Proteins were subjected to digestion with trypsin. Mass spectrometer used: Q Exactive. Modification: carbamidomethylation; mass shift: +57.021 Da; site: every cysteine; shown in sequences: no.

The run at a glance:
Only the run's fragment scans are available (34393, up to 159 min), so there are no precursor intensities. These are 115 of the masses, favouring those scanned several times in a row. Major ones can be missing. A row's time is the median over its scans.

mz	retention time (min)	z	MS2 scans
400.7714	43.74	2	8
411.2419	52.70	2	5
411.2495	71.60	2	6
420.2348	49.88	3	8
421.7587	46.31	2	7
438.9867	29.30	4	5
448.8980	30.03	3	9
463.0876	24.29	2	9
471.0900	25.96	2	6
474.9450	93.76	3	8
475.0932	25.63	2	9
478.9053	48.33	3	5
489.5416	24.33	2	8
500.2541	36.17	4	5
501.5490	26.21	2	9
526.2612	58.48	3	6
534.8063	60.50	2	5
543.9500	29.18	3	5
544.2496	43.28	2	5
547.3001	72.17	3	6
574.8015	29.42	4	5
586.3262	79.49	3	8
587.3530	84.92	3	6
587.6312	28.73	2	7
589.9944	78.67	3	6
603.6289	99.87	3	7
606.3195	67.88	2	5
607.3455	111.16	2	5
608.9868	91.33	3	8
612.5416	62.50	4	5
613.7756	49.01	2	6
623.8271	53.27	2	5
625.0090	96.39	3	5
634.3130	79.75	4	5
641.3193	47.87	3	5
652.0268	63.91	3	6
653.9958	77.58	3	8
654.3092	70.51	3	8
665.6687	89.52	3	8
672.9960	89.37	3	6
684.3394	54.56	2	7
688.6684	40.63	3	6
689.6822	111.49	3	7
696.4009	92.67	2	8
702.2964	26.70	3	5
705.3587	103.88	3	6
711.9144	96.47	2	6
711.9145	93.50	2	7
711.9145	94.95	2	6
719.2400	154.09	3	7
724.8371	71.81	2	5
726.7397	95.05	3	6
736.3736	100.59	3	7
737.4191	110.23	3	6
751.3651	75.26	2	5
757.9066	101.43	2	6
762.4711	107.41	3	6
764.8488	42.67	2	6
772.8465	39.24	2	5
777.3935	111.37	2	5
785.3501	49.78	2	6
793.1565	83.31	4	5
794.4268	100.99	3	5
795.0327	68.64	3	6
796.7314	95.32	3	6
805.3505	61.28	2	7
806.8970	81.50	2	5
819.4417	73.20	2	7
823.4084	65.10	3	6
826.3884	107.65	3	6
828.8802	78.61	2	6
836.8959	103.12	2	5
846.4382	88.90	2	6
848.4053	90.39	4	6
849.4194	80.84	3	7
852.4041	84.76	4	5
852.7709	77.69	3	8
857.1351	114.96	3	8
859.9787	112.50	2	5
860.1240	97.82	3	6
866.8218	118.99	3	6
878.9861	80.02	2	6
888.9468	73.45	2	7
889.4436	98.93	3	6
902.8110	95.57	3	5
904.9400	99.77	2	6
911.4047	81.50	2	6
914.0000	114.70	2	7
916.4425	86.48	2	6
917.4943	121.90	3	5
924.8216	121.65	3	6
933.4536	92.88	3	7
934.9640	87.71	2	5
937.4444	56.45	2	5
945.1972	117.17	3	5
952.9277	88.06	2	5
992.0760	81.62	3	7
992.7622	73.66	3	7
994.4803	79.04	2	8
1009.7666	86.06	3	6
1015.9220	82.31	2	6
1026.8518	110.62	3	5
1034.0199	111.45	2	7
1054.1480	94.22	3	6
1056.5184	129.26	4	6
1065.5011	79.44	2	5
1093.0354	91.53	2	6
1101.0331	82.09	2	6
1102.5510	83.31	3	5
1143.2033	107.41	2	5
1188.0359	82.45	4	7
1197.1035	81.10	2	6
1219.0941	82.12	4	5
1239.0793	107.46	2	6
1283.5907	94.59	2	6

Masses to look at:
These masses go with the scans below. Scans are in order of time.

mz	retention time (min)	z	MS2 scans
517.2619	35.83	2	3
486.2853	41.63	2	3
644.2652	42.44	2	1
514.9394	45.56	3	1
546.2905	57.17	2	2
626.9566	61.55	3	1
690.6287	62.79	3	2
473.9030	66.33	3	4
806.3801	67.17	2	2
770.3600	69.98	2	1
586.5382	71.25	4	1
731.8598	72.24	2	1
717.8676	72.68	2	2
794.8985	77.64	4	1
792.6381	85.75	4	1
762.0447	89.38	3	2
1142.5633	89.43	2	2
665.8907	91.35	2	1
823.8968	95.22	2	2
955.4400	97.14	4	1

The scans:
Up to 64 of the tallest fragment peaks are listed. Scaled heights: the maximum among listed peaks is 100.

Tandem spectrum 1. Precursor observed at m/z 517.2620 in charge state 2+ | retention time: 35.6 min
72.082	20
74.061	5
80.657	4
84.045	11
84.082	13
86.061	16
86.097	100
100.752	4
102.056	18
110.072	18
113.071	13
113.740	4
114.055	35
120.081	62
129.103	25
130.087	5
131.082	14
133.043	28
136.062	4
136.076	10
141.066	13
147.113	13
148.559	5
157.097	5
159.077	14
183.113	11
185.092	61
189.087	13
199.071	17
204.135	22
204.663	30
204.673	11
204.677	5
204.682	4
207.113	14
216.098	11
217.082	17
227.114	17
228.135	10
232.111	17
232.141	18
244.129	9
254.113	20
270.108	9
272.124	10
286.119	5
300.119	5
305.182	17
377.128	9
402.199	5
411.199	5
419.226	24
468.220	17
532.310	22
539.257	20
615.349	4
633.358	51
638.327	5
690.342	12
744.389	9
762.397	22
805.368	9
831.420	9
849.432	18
Sequence: [Acetyl]-AASETLNTGK
Estimated probability: 0.99
Fragment annotation: 86.10 [imm. L/I], 185.09 [b2], 633.36 [y6], 114.06 [b1], 129.10 [y1-H2O], 419.23 [y4], 204.14 [y2], 762.40 [y7], 532.31 [y5], 254.11 [b3-H2O], 102.06 [imm. E], 849.43 [y8], 217.08 [SE internal], 305.18 [y3], 199.07 [SE-H2O internal], 86.06 [a1], 159.08 [AS internal], 131.08 [AS-CO internal], 84.08 [imm. K-NH3], 147.11 [y1], 189.09 [SE-CO internal], 141.07 [AS-H2O internal], 216.10 [NT internal], 84.05 [imm. E-H2O], 272.12 [b3], 228.14 [LN internal], 744.39 [y7-H2O], 244.13 [a3], 831.42 [y8-H2O], 74.06 [imm. T], 157.10 [a2], 130.09 [y1-NH3], 402.20 [y4-NH3], 615.35 [y6-H2O]

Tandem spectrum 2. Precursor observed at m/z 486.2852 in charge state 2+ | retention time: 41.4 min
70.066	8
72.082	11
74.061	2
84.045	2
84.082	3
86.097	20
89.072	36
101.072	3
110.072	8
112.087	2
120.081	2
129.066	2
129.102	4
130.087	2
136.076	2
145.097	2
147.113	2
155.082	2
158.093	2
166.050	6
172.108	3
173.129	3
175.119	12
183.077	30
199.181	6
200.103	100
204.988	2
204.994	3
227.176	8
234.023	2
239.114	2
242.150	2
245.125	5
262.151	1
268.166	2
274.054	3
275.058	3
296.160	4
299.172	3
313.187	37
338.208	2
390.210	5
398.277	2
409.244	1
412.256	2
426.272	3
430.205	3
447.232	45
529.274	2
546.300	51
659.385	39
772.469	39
Sequence: AQLLVGGASR
Estimated probability: 0.99
Fragment annotation: 200.10 [b2], 546.30 [y6], 447.23 [y5], 772.47 [y8], 659.39 [y7], 313.19 [b3], 183.08 [b2-NH3], 86.10 [imm. L/I], 175.12 [y1], 72.08 [imm. V], 227.18 [LL internal], 199.18 [LL-CO internal], 390.21 [y4], 245.13 [y2-NH3], 296.16 [b3-NH3], 172.11 [a2], 430.21 [y5-NH3], 101.07 [imm. Q], 426.27 [b4], 158.09 [y1-NH3], 84.05 [imm. Q-NH3], 529.27 [y6-NH3], 398.28 [a4], 242.15 [QL internal], 112.09 [imm. R-NH3], 129.07 [GA internal], 262.15 [y2], 409.24 [b4-NH3]

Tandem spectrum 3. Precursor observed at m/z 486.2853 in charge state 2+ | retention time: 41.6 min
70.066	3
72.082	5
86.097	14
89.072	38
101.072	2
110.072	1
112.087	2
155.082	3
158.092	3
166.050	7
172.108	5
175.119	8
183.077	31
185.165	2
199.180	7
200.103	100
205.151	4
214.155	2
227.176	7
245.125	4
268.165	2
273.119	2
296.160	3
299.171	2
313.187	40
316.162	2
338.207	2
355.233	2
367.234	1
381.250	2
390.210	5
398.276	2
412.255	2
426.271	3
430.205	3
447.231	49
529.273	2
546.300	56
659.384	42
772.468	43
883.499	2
Same precursor as scan 2 and at about the same time. Shared peaks include scan 2's b3, b4, y1, y4, y5, y6, y7 and y8.
Sequence: AQLLVGGASR
Estimated probability: 0.99
Fragment annotation: 200.10 [b2], 546.30 [y6], 447.23 [y5], 772.47 [y8], 659.38 [y7], 313.19 [b3], 183.08 [b2-NH3], 86.10 [imm. L/I], 175.12 [y1], 199.18 [LL-CO internal], 227.18 [LL internal], 390.21 [y4], 172.11 [a2], 72.08 [imm. V], 245.13 [y2-NH3], 296.16 [b3-NH3], 430.21 [y5-NH3], 426.27 [b4], 158.09 [y1-NH3], 101.07 [imm. Q], 529.27 [y6-NH3], 398.28 [a4], 883.50 [y9-NH3], 355.23 [QLL internal], 316.16 [y3-NH3], 112.09 [imm. R-NH3], 273.12 [GGAS internal]

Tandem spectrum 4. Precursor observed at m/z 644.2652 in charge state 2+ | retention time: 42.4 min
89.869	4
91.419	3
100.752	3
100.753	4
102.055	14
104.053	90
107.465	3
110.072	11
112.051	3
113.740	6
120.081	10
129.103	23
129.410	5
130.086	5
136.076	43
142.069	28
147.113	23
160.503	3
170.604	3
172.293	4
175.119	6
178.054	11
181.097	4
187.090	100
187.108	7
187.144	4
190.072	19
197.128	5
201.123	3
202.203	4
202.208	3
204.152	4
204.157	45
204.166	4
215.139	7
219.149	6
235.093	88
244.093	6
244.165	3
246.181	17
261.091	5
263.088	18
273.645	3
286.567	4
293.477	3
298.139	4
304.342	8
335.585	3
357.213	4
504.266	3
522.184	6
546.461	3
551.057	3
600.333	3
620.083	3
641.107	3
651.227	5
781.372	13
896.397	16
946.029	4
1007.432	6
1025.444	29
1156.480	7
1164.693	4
Sequence: MMEDYNEEVK
Estimated probability: 0.99
Fragment annotation: 104.05 [imm. M], 235.09 [a2], 136.08 [imm. Y], 1025.44 [y8], 129.10 [y1-H2O], 147.11 [y1], 263.09 [b2], 246.18 [y2], 896.40 [y7], 102.06 [imm. E], 781.37 [y6], 1156.48 [y9], 1007.43 [y8-H2O], 522.18 [EDYN internal], 244.09 [NE internal], 261.09 [ME internal], 130.09 [y1-NH3], 357.21 [y3-H2O], 504.27 [y4]

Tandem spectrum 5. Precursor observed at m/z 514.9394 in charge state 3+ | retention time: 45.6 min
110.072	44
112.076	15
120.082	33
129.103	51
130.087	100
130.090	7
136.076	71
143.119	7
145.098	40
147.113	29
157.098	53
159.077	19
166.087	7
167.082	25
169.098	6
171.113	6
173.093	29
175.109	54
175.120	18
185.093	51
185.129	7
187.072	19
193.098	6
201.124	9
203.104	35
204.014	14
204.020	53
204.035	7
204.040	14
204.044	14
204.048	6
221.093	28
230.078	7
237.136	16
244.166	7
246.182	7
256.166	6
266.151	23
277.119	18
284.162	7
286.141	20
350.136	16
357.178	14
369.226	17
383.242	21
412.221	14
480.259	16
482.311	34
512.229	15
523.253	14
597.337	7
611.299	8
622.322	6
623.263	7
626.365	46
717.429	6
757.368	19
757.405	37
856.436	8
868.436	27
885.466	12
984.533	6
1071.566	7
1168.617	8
Sequence: TTTAPSVQMGSVHVK
Estimated probability: 0.99
Fragment annotation: 130.09 [y1-NH3], 175.11 [a2], 129.10 [y1-H2O], 185.09 [b2-H2O], 626.37 [y6], 110.07 [imm. H], 145.10 [TA-CO internal], 757.41 [y7], 203.10 [b2], 482.31 [y4], 173.09 [TA internal], 147.11 [y1], 868.44 [y8-NH3], 266.15 [PSV-H2O internal], 383.24 [y3], 286.14 [b3-H2O], 237.14 [VH internal], 357.18 [b4-H2O], 412.22 [PSVQ internal], 885.47 [y8], 1168.62 [y11], 1071.57 [y10], 284.16 [PSV internal], 246.18 [y2], 169.10 [AP internal], 984.53 [y9]

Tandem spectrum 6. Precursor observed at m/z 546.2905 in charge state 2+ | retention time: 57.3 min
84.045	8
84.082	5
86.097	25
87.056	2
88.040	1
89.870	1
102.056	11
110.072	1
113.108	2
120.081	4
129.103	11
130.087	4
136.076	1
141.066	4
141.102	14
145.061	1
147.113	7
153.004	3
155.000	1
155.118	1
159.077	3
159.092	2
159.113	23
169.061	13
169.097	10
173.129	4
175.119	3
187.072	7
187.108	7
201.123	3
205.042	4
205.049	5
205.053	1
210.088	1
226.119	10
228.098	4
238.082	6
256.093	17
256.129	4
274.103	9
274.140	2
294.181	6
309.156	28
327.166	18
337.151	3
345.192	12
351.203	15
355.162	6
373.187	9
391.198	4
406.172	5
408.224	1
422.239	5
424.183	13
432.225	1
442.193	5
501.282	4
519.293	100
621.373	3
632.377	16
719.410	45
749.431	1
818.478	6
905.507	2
Sequence: EGSVSIPAGFK
Estimated probability: 0.99
Fragment annotation: 519.29 [y5], 719.41 [y7], 86.10 [imm. L/I], 159.11 [SV-CO internal], 256.09 [b3-H2O], 632.38 [y6], 351.20 [y3], 141.10 [PA-CO internal], 169.06 [b2-H2O], 129.10 [y1-H2O], 102.06 [a1], 169.10 [PA internal], 226.12 [PAG internal], 373.19 [PAGF internal], 274.10 [b3], 84.05 [imm. E-H2O], 147.11 [y1], 187.07 [b2], 187.11 [SV internal], 355.16 [b4-H2O], 818.48 [y8], 294.18 [y2], 442.19 [b5-H2O], 422.24 [y4], 84.08 [imm. K-NH3], 173.13 [SI-CO internal], 120.08 [imm. F], 256.13 [SVS-H2O internal], 130.09 [y1-NH3], 201.12 [SI internal], 159.08 [a2], 274.14 [SVS internal], 905.51 [y9], 145.06 [GS internal]

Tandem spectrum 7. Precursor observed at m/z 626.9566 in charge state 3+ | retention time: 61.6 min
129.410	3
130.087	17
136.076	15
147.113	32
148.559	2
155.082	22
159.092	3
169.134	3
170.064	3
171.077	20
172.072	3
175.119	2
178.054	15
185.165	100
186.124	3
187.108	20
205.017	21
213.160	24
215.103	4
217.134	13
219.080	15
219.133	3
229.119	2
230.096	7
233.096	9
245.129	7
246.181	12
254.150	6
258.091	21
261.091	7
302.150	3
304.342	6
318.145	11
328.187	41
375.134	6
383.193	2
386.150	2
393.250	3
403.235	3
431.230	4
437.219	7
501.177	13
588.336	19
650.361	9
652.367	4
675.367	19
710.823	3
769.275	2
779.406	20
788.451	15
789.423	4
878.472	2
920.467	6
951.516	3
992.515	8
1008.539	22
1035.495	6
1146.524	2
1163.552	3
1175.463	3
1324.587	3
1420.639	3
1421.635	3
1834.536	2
Sequence: LVDMPCQDMHTSAFVK
Estimated probability: 0.99
Fragment annotation: 185.17 [a2], 328.19 [b3], 147.11 [y1], 213.16 [b2], 130.09 [y1-NH3], 501.18 [PCQD internal], 246.18 [y2], 375.13 [QDM internal], 1035.50 [y9], 920.47 [y8], 789.42 [y7], 652.37 [y6], 1163.55 [y10], 1421.64 [y12 isotope], 1420.64 [y12], 710.82 [y12++], 393.25 [y3], 1146.52 [y10-NH3], 386.15 [PCQ internal], 769.28 [PCQDMH internal]

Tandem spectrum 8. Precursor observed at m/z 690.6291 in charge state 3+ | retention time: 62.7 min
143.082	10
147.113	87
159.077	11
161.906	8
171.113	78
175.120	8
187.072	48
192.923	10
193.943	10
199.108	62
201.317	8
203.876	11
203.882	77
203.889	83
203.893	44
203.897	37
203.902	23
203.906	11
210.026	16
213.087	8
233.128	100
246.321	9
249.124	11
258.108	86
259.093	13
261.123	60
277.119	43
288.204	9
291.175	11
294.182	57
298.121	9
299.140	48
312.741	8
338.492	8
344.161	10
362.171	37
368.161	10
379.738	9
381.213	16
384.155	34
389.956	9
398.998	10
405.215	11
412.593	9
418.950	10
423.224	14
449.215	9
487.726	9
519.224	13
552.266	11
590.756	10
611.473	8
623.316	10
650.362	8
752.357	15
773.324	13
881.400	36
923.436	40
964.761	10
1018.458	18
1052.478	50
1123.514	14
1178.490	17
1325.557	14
Sequence: TPYYGYFCHEENGASFK
Estimated probability: 0.99
Fragment annotation: 147.11 [y1], 171.11 [a2], 199.11 [b2], 294.18 [y2], 362.17 [b3], 881.40 [y8], 384.16 [YYG internal], 1018.46 [y9], 1178.49 [y10], 381.21 [y3], 752.36 [y7], 1325.56 [y11], 773.32 [y13++], 623.32 [y6], 344.16 [b3-H2O], 368.16 [GYF internal]

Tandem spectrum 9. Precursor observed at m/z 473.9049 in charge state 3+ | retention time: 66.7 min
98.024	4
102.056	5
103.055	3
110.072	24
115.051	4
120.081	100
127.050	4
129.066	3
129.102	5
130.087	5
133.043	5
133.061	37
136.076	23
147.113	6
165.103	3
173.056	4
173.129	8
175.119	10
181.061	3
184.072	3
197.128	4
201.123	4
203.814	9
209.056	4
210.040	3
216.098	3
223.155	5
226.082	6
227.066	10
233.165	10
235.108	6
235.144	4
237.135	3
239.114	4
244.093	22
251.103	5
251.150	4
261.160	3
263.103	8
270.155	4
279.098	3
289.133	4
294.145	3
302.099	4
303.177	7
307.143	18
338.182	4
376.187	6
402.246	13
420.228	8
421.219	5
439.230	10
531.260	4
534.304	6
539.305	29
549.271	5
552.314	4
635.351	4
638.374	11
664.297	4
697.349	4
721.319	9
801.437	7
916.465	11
Sequence: DQLFDYVHVQR
Estimated probability: 0.99
Fragment annotation: 120.08 [imm. F], 539.31 [y4], 110.07 [imm. H], 136.08 [imm. Y], 244.09 [b2], 402.25 [y3], 638.37 [y5], 916.47 [y7], 175.12 [y1], 233.17 [LF-CO internal], 227.07 [b2-NH3], 263.10 [FD internal], 801.44 [y6], 303.18 [y2], 235.11 [FD-CO internal], 226.08 [b2-H2O], 376.19 [LFD internal], 251.10 [DY-CO internal], 270.16 [y4++], 279.10 [DY internal], 216.10 [a2], 237.14 [VH internal], 261.16 [LF internal]
Likely co-fragmented peptide: SLHTLFGDELCK (3+), giving 147.11 [y1], 201.12 [b2], 307.14 [y2], 338.18 [b3], 420.23 [y3], 439.23 [b4], 549.27 [y4], 552.31 [b5], 664.30 [y5], 721.32 [y6]

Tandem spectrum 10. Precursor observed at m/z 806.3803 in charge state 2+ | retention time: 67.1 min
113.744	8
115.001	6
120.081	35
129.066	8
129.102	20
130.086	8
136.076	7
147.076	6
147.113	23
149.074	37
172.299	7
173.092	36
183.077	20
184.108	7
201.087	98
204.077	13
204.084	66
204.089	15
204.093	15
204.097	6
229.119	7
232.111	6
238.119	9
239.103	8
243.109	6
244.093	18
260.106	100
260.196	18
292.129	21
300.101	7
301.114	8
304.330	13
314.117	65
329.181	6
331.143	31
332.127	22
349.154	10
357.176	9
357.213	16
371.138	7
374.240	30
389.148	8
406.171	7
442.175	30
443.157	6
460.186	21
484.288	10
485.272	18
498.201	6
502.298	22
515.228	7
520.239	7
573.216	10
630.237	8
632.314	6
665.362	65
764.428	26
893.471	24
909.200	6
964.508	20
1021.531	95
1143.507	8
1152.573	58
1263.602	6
Sequence: EAMQMGAEVYQNLK
Estimated probability: 0.99
Fragment annotation: 260.11 [MQ internal], 201.09 [b2], 1021.53 [y9], 314.12 [b3-H2O], 665.36 [y5], 1152.57 [y10], 173.09 [a2], 331.14 [AMQ internal], 374.24 [y3], 442.18 [b4-H2O], 764.43 [y6], 893.47 [y7], 147.11 [y1], 502.30 [y4], 332.13 [b3], 460.19 [b4], 292.13 [YQ internal], 964.51 [y8], 183.08 [b2-H2O], 129.10 [y1-H2O], 485.27 [y4-NH3], 260.20 [y2], 357.21 [y3-NH3], 484.29 [y4-H2O], 573.22 [b5-H2O], 357.18 [GAEV internal], 130.09 [y1-NH3], 630.24 [b6-H2O], 129.07 [GA internal], 389.15 [MGAE internal], 229.12 [EV internal], 520.24 [EVYQ internal], 136.08 [imm. Y], 406.17 [YQN internal], 243.11 [QN internal], 232.11 [MQ-CO internal], 1263.60 [y11-NH3], 443.16 [b4-NH3]

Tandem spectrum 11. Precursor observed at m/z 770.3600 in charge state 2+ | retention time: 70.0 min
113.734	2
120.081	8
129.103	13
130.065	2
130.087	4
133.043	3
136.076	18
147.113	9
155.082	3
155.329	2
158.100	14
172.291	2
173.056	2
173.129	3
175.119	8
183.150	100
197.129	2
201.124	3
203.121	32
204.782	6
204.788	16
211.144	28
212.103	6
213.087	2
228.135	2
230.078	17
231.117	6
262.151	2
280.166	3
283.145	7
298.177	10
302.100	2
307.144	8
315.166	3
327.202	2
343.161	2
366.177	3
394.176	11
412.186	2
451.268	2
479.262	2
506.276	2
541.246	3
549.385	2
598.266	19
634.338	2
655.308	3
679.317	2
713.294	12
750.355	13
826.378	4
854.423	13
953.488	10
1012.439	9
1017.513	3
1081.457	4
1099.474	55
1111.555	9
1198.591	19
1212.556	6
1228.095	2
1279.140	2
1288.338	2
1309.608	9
Sequence: MVPISGEIDGFSCK
Estimated probability: 0.99
Fragment annotation: 1099.47 [y10], 203.12 [a2], 598.27 [y5], 129.10 [y1-H2O], 713.29 [y6], 394.18 [y3], 298.18 [PIS internal], 1309.61 [y12], 147.11 [y1], 1012.44 [y9], 307.14 [y2], 120.08 [imm. F], 1212.56 [y11], 231.12 [b2], 826.38 [y7], 1081.46 [y10-H2O], 130.09 [y1-NH3], 133.04 [imm. C(cam)], 280.17 [PIS-H2O internal], 655.31 [y12++], 541.25 [y4]

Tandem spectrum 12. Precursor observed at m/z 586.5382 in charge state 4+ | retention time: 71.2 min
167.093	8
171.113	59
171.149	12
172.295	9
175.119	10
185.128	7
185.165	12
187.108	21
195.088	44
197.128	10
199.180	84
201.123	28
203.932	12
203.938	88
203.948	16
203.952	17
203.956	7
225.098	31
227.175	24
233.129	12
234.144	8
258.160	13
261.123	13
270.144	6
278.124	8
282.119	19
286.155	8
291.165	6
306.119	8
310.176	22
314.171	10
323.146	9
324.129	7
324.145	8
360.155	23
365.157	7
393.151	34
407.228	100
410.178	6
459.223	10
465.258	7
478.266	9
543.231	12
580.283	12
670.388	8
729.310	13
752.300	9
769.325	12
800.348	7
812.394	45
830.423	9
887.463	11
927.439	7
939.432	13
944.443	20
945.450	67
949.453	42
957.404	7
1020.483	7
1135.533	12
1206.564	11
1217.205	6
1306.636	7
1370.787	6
Sequence: AVQGHSPFDVVAWHGNYAPYK
Estimated probability: 0.99
Fragment annotation: 407.23 [y3], 171.11 [b2], 812.39 [y7], 949.45 [y8], 360.16 [PFD internal], 310.18 [y2], 282.12 [GHS internal], 939.43 [b9], 1135.53 [y9], 580.28 [b6], 1206.56 [y10], 459.22 [PFDV internal], 314.17 [DVV internal], 323.15 [QGH internal], 478.27 [y4], 1020.48 [b10-H2O], 410.18 [QGHS internal]

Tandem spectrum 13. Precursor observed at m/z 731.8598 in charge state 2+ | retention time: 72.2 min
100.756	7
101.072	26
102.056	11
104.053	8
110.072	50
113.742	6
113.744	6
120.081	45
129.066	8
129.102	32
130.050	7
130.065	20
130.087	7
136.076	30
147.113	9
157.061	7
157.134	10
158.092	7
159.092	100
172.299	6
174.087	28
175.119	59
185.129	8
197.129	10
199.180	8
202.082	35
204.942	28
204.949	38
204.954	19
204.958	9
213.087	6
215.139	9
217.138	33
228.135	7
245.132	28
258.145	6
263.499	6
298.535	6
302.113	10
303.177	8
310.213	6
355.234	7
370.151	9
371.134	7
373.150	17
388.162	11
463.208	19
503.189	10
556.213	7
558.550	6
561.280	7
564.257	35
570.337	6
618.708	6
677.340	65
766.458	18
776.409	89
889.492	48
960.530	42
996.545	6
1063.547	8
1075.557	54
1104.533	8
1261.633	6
Sequence: NSWDAIVLTCQR
Estimated probability: 0.99
Fragment annotation: 159.09 [imm. W], 776.41 [y6], 677.34 [y5], 175.12 [y1], 1075.56 [y9], 889.49 [y7], 960.53 [y8], 564.26 [y4], 202.08 [b2], 174.09 [a2], 101.07 [imm. Q], 463.21 [y3], 373.15 [WDA internal], 388.16 [b3], 302.11 [WD internal], 503.19 [b4], 157.13 [AI-CO internal], 197.13 [LT-H2O internal], 215.14 [LT internal], 370.15 [b3-H2O], 185.13 [AI internal], 303.18 [y2], 158.09 [y1-NH3], 371.13 [b3-NH3], 556.21 [b5-H2O], 1261.63 [y10]
Likely co-fragmented peptide: QLLLETPVPVAQR (2+), giving 355.23 [b3], 570.34 [y5], 766.46 [y7], 996.55 [y9]

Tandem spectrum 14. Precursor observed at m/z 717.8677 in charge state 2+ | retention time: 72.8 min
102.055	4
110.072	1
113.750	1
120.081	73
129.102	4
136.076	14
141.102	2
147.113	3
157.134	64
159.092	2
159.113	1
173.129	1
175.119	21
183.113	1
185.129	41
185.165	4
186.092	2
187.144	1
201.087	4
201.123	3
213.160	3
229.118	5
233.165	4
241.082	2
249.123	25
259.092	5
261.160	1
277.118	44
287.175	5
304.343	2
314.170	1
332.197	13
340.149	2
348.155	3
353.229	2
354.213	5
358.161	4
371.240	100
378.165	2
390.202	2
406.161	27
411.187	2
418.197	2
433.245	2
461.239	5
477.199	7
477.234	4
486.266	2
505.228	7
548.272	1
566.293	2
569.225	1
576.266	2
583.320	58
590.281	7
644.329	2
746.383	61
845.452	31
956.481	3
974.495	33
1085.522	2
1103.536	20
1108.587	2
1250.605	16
Sequence: AIFEEVYPDPVR
Estimated probability: 0.99
Fragment annotation: 371.24 [y3], 120.08 [imm. F], 157.13 [a2], 746.38 [y6], 583.32 [y5], 277.12 [FE internal], 185.13 [b2], 974.50 [y8], 845.45 [y7], 406.16 [FEE internal], 249.12 [FE-CO internal], 175.12 [y1], 1103.54 [y9], 1250.61 [y10], 136.08 [imm. Y], 332.20 [b3], 590.28 [b5], 505.23 [FEEV internal], 354.21 [y3-NH3], 259.09 [EE internal], 461.24 [b4], 229.12 [EV internal], 102.06 [imm. E], 358.16 [EEV internal], 233.17 [IF-CO internal], 956.48 [y8-H2O], 201.12 [EV-CO internal], 433.25 [a4], 566.29 [y5-NH3], 1085.52 [y9-H2O], 486.27 [y4], 241.08 [EE-H2O internal], 353.23 [y3-H2O], 390.20 [IFE internal], 340.15 [EEV-H2O internal], 261.16 [IF internal]

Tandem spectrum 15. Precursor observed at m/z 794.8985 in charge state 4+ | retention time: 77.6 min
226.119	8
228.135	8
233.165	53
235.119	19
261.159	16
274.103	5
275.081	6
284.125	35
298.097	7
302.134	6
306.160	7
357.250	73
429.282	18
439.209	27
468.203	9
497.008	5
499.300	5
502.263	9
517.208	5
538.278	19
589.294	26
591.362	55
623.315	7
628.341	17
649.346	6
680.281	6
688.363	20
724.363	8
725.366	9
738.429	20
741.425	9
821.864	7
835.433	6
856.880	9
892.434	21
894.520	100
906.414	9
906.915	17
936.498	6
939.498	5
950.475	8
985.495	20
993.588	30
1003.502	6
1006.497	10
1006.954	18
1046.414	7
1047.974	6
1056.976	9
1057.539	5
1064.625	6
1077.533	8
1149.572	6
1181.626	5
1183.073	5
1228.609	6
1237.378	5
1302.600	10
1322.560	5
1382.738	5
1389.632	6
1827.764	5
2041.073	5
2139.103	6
Sequence: RLGTAEIEDAMDSHDAVAETAVVGFPHPIK
Estimated probability: 0.90
Fragment annotation: 894.52 [y8], 357.25 [y3], 591.36 [y5], 284.13 [TAE-H2O internal], 993.59 [y9], 439.21 [GFPH internal], 985.50 [b9], 738.43 [y6], 235.12 [PH internal], 628.34 [b6], 906.92 [b17++ isotope], 1302.60 [b12], 856.88 [b16++], 741.43 [b7], 906.41 [b17++], 1056.98 [b20++], 306.16 [b6-NH3++], 1064.63 [y10], 1389.63 [b13], 1047.97 [b20-H2O++], 302.13 [TAE internal], 499.30 [b5]

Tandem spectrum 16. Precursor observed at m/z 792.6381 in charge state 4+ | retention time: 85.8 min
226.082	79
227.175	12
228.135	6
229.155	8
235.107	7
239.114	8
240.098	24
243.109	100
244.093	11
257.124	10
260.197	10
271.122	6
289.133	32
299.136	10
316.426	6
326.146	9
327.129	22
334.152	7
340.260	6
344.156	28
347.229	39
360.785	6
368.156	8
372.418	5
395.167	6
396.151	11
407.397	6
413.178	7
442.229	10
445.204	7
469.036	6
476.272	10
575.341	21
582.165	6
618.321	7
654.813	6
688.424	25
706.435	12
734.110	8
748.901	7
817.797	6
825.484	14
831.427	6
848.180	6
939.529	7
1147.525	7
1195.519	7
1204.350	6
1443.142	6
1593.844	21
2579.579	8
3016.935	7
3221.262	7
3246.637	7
Sequence: NQTSQQQLDDQCKPVEESINHLVESLK
Estimated probability: 0.90
Fragment annotation: 243.11 [b2], 226.08 [b2-NH3], 347.23 [y3], 289.13 [CK internal], 344.16 [b3], 688.42 [y6], 327.13 [b3-NH3], 1593.84 [y14], 575.34 [y5], 825.48 [y7], 244.09 [DQ internal], 260.20 [y2], 257.12 [QQ internal], 476.27 [y4], 326.15 [b3-H2O], 939.53 [y8], 413.18 [b4-H2O], 445.20 [QTSQ internal], 748.90 [y13++], 228.14 [IN internal]

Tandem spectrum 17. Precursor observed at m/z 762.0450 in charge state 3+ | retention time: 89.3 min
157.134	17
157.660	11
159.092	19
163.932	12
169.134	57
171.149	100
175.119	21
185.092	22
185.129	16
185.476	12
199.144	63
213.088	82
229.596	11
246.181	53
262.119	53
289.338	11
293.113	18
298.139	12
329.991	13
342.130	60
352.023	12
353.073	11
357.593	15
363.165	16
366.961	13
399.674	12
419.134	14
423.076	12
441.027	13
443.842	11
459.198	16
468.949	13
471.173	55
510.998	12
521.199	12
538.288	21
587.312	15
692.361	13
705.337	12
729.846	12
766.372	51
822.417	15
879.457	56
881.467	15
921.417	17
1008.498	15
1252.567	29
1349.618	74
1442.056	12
Sequence: VVFNFNTLPDEELNNYEVK
Estimated probability: 0.99
Fragment annotation: 171.15 [a2], 1349.62 [y11], 199.14 [b2], 342.13 [PDE internal], 879.46 [y7], 471.17 [PDEE internal], 246.18 [y2], 766.37 [y6], 1252.57 [y10], 538.29 [y4], 363.17 [FNT internal], 1008.50 [y8], 822.42 [b7], 521.20 [NNYE internal]

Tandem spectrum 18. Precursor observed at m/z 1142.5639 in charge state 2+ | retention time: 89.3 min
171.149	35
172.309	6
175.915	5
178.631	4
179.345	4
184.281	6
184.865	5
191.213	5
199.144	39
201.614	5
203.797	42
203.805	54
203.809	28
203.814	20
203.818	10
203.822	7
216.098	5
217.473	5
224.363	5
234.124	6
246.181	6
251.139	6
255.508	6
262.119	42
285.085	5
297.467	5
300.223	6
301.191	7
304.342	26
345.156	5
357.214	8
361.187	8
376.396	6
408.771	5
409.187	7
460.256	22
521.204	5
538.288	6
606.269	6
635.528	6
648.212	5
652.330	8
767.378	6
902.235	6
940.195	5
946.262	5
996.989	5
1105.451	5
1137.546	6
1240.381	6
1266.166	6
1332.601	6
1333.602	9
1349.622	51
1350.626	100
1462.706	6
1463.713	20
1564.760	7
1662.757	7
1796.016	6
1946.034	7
Same neutral mass as scan 17, in a different charge state and at about the same time. The peaks in common include that scan's b2, y2, y4 and y11.
Sequence: VVFNFNTLPDEELNNYEVK
Estimated probability: 0.90
Fragment annotation: 1349.62 [y11], 199.14 [b2], 171.15 [a2], 460.26 [b4], 1333.60 [y11-NH3 isotope], 357.21 [y3-H2O], 652.33 [y5], 361.19 [VFN internal], 409.19 [FNF internal], 538.29 [y4], 246.18 [y2], 1332.60 [y11-NH3], 1137.55 [y9], 1462.71 [y12]

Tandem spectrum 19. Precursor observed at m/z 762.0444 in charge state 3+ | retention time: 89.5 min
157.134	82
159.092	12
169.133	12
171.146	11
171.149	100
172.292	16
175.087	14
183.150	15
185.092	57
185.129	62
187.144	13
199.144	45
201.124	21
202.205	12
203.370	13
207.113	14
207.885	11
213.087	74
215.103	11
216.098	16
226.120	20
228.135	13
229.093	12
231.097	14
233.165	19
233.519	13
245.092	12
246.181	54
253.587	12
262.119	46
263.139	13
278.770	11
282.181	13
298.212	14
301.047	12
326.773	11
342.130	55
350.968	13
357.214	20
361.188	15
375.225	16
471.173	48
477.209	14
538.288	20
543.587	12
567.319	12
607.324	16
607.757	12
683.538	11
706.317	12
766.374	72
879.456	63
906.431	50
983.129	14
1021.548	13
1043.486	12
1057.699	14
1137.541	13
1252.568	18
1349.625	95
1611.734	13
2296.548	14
Same precursor as scan 17 and at about the same time. Recurring here: that scan's b2, y2, y4, y6, y7, y10 and y11.
Sequence: VVFNFNTLPDEELNNYEVK
Estimated probability: 0.99
Fragment annotation: 171.15 [a2], 1349.63 [y11], 766.37 [y6], 879.46 [y7], 342.13 [PDE internal], 246.18 [y2], 471.17 [PDEE internal], 199.14 [b2], 538.29 [y4], 357.21 [y3-H2O], 1252.57 [y10], 607.32 [b5], 375.23 [y3], 361.19 [VFN internal], 477.21 [NFNT internal], 1137.54 [y9], 1043.49 [y17++]

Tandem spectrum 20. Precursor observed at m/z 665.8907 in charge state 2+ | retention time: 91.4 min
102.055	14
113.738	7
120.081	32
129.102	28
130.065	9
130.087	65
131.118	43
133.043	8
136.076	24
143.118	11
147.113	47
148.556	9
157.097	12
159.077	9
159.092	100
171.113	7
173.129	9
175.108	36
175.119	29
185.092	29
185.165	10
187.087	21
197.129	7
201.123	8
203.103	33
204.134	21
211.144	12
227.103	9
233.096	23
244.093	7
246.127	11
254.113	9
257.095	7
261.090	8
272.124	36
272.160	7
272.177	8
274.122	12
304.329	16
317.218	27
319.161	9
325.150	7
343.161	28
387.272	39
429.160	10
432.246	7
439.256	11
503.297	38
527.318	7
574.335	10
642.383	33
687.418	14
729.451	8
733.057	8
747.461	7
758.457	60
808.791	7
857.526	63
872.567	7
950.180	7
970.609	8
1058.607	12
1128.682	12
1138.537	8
Sequence: TTSALVALAWGIK
Estimated probability: 0.99
Fragment annotation: 159.09 [imm. W], 130.09 [y1-NH3], 857.53 [y8], 758.46 [y7], 147.11 [y1], 503.30 [y4], 272.12 [b3-H2O], 175.11 [a2], 203.10 [b2], 185.09 [b2-H2O], 129.10 [y1-H2O], 343.16 [b4-H2O], 317.22 [y3], 687.42 [y6], 1128.68 [y11], 143.12 [VA-CO internal], 574.34 [y5], 159.08 [SA internal], 970.61 [y9], 272.16 [SAL internal], 171.11 [VA internal]

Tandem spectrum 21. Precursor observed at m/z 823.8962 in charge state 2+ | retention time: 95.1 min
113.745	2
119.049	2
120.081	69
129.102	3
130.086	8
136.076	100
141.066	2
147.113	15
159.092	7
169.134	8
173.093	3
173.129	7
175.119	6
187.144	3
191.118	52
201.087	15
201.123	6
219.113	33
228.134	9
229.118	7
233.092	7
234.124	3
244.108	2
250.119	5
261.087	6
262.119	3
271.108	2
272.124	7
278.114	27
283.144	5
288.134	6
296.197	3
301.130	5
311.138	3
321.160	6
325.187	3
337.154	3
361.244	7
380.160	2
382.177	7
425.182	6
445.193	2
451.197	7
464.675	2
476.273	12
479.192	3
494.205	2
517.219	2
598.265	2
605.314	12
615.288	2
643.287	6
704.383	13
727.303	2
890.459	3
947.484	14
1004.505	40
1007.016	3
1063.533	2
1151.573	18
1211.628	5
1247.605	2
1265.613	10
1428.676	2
Sequence: AFYNFGGWVEDTIK
Estimated probability: 0.75
Fragment annotation: 136.08 [imm. Y], 120.08 [imm. F], 191.12 [a2], 1004.51 [y9], 219.11 [b2], 278.11 [YN internal], 1151.57 [y10], 147.11 [y1], 947.48 [y8], 704.38 [y6], 605.31 [y5], 476.27 [y4], 1265.61 [y11], 130.09 [y1-NH3], 361.24 [y3], 382.18 [b3], 159.09 [imm. W], 229.12 [VE internal], 425.18 [FYN internal], 643.29 [b5], 201.12 [VE-CO internal], 283.14 [FY-CO internal], 250.12 [YN-CO internal], 301.13 [GGW internal], 129.10 [y1-H2O], 262.12 [NF internal], 234.12 [NF-CO internal], 890.46 [y7], 311.14 [FY internal], 479.19 [b4-NH3], 445.19 [VEDT internal], 615.29 [a5], 1428.68 [y12], 244.11 [GW internal], 1247.61 [y11-H2O]

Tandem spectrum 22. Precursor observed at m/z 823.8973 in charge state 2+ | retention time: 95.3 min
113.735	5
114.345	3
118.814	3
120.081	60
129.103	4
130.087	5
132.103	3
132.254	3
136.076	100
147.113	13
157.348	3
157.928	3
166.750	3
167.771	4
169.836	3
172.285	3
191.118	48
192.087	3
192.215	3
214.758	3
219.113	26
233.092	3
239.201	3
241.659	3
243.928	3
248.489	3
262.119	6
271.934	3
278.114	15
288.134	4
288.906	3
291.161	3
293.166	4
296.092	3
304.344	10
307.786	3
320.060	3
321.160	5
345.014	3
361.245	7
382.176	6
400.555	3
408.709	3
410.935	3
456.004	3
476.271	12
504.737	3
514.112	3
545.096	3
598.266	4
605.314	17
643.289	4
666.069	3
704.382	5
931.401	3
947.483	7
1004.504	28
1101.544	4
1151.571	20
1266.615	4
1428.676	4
Sequence: AFYNFGGWVEDTIK
Estimated probability: 0.75
Fragment annotation: 136.08 [imm. Y], 120.08 [imm. F], 191.12 [a2], 1004.50 [y9], 219.11 [b2], 1151.57 [y10], 605.31 [y5], 278.11 [YN internal], 147.11 [y1], 476.27 [y4], 947.48 [y8], 361.25 [y3], 262.12 [NF internal], 382.18 [b3], 704.38 [y6], 130.09 [y1-NH3], 129.10 [y1-H2O], 643.29 [b5], 1428.68 [y12]

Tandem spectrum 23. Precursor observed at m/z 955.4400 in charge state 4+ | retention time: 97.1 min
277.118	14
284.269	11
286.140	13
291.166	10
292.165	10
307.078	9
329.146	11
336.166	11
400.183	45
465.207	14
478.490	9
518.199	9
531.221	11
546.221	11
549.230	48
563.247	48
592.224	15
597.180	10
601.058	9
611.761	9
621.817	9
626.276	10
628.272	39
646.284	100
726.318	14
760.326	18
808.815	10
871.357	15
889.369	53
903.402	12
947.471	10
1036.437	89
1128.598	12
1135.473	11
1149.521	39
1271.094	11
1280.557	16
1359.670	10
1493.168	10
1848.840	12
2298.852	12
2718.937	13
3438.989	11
Sequence: DVANYKPQMDELEVVHQDVQEAMIFENPHTEY
Estimated probability: 0.90
Fragment annotation: 646.28 [y5], 1036.44 [y8], 889.37 [y7], 563.25 [b5], 549.23 [y4], 400.18 [b4], 1149.52 [y9], 628.27 [y5-H2O], 760.33 [y6], 1280.56 [y10], 871.36 [y7-H2O], 465.21 [PHTE internal], 277.12 [FE internal], 286.14 [b3], 329.15 [QEA internal], 336.17 [PHT internal], 546.22 [b5-NH3], 531.22 [y4-H2O], 292.17 [YK internal]

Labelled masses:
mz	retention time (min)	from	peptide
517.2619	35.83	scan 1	[Acetyl]-AASETLNTGK
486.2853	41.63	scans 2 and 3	AQLLVGGASR
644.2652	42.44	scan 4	MMEDYNEEVK
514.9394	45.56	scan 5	TTTAPSVQMGSVHVK
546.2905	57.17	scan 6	EGSVSIPAGFK
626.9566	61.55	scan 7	LVDMPCQDMHTSAFVK
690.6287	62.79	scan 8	TPYYGYFCHEENGASFK
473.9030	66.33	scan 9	DQLFDYVHVQR
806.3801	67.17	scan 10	EAMQMGAEVYQNLK
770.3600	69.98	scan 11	MVPISGEIDGFSCK
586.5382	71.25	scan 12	AVQGHSPFDVVAWHGNYAPYK
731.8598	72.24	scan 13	NSWDAIVLTCQR
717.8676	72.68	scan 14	AIFEEVYPDPVR
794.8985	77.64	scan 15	RLGTAEIEDAMDSHDAVAETAVVGFPHPIK
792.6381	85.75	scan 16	NQTSQQQLDDQCKPVEESINHLVESLK
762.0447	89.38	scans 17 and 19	VVFNFNTLPDEELNNYEVK
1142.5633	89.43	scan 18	VVFNFNTLPDEELNNYEVK
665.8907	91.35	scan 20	TTSALVALAWGIK
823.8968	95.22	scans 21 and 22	AFYNFGGWVEDTIK (uncertain)
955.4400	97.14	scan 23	DVANYKPQMDELEVVHQDVQEAMIFENPHTEY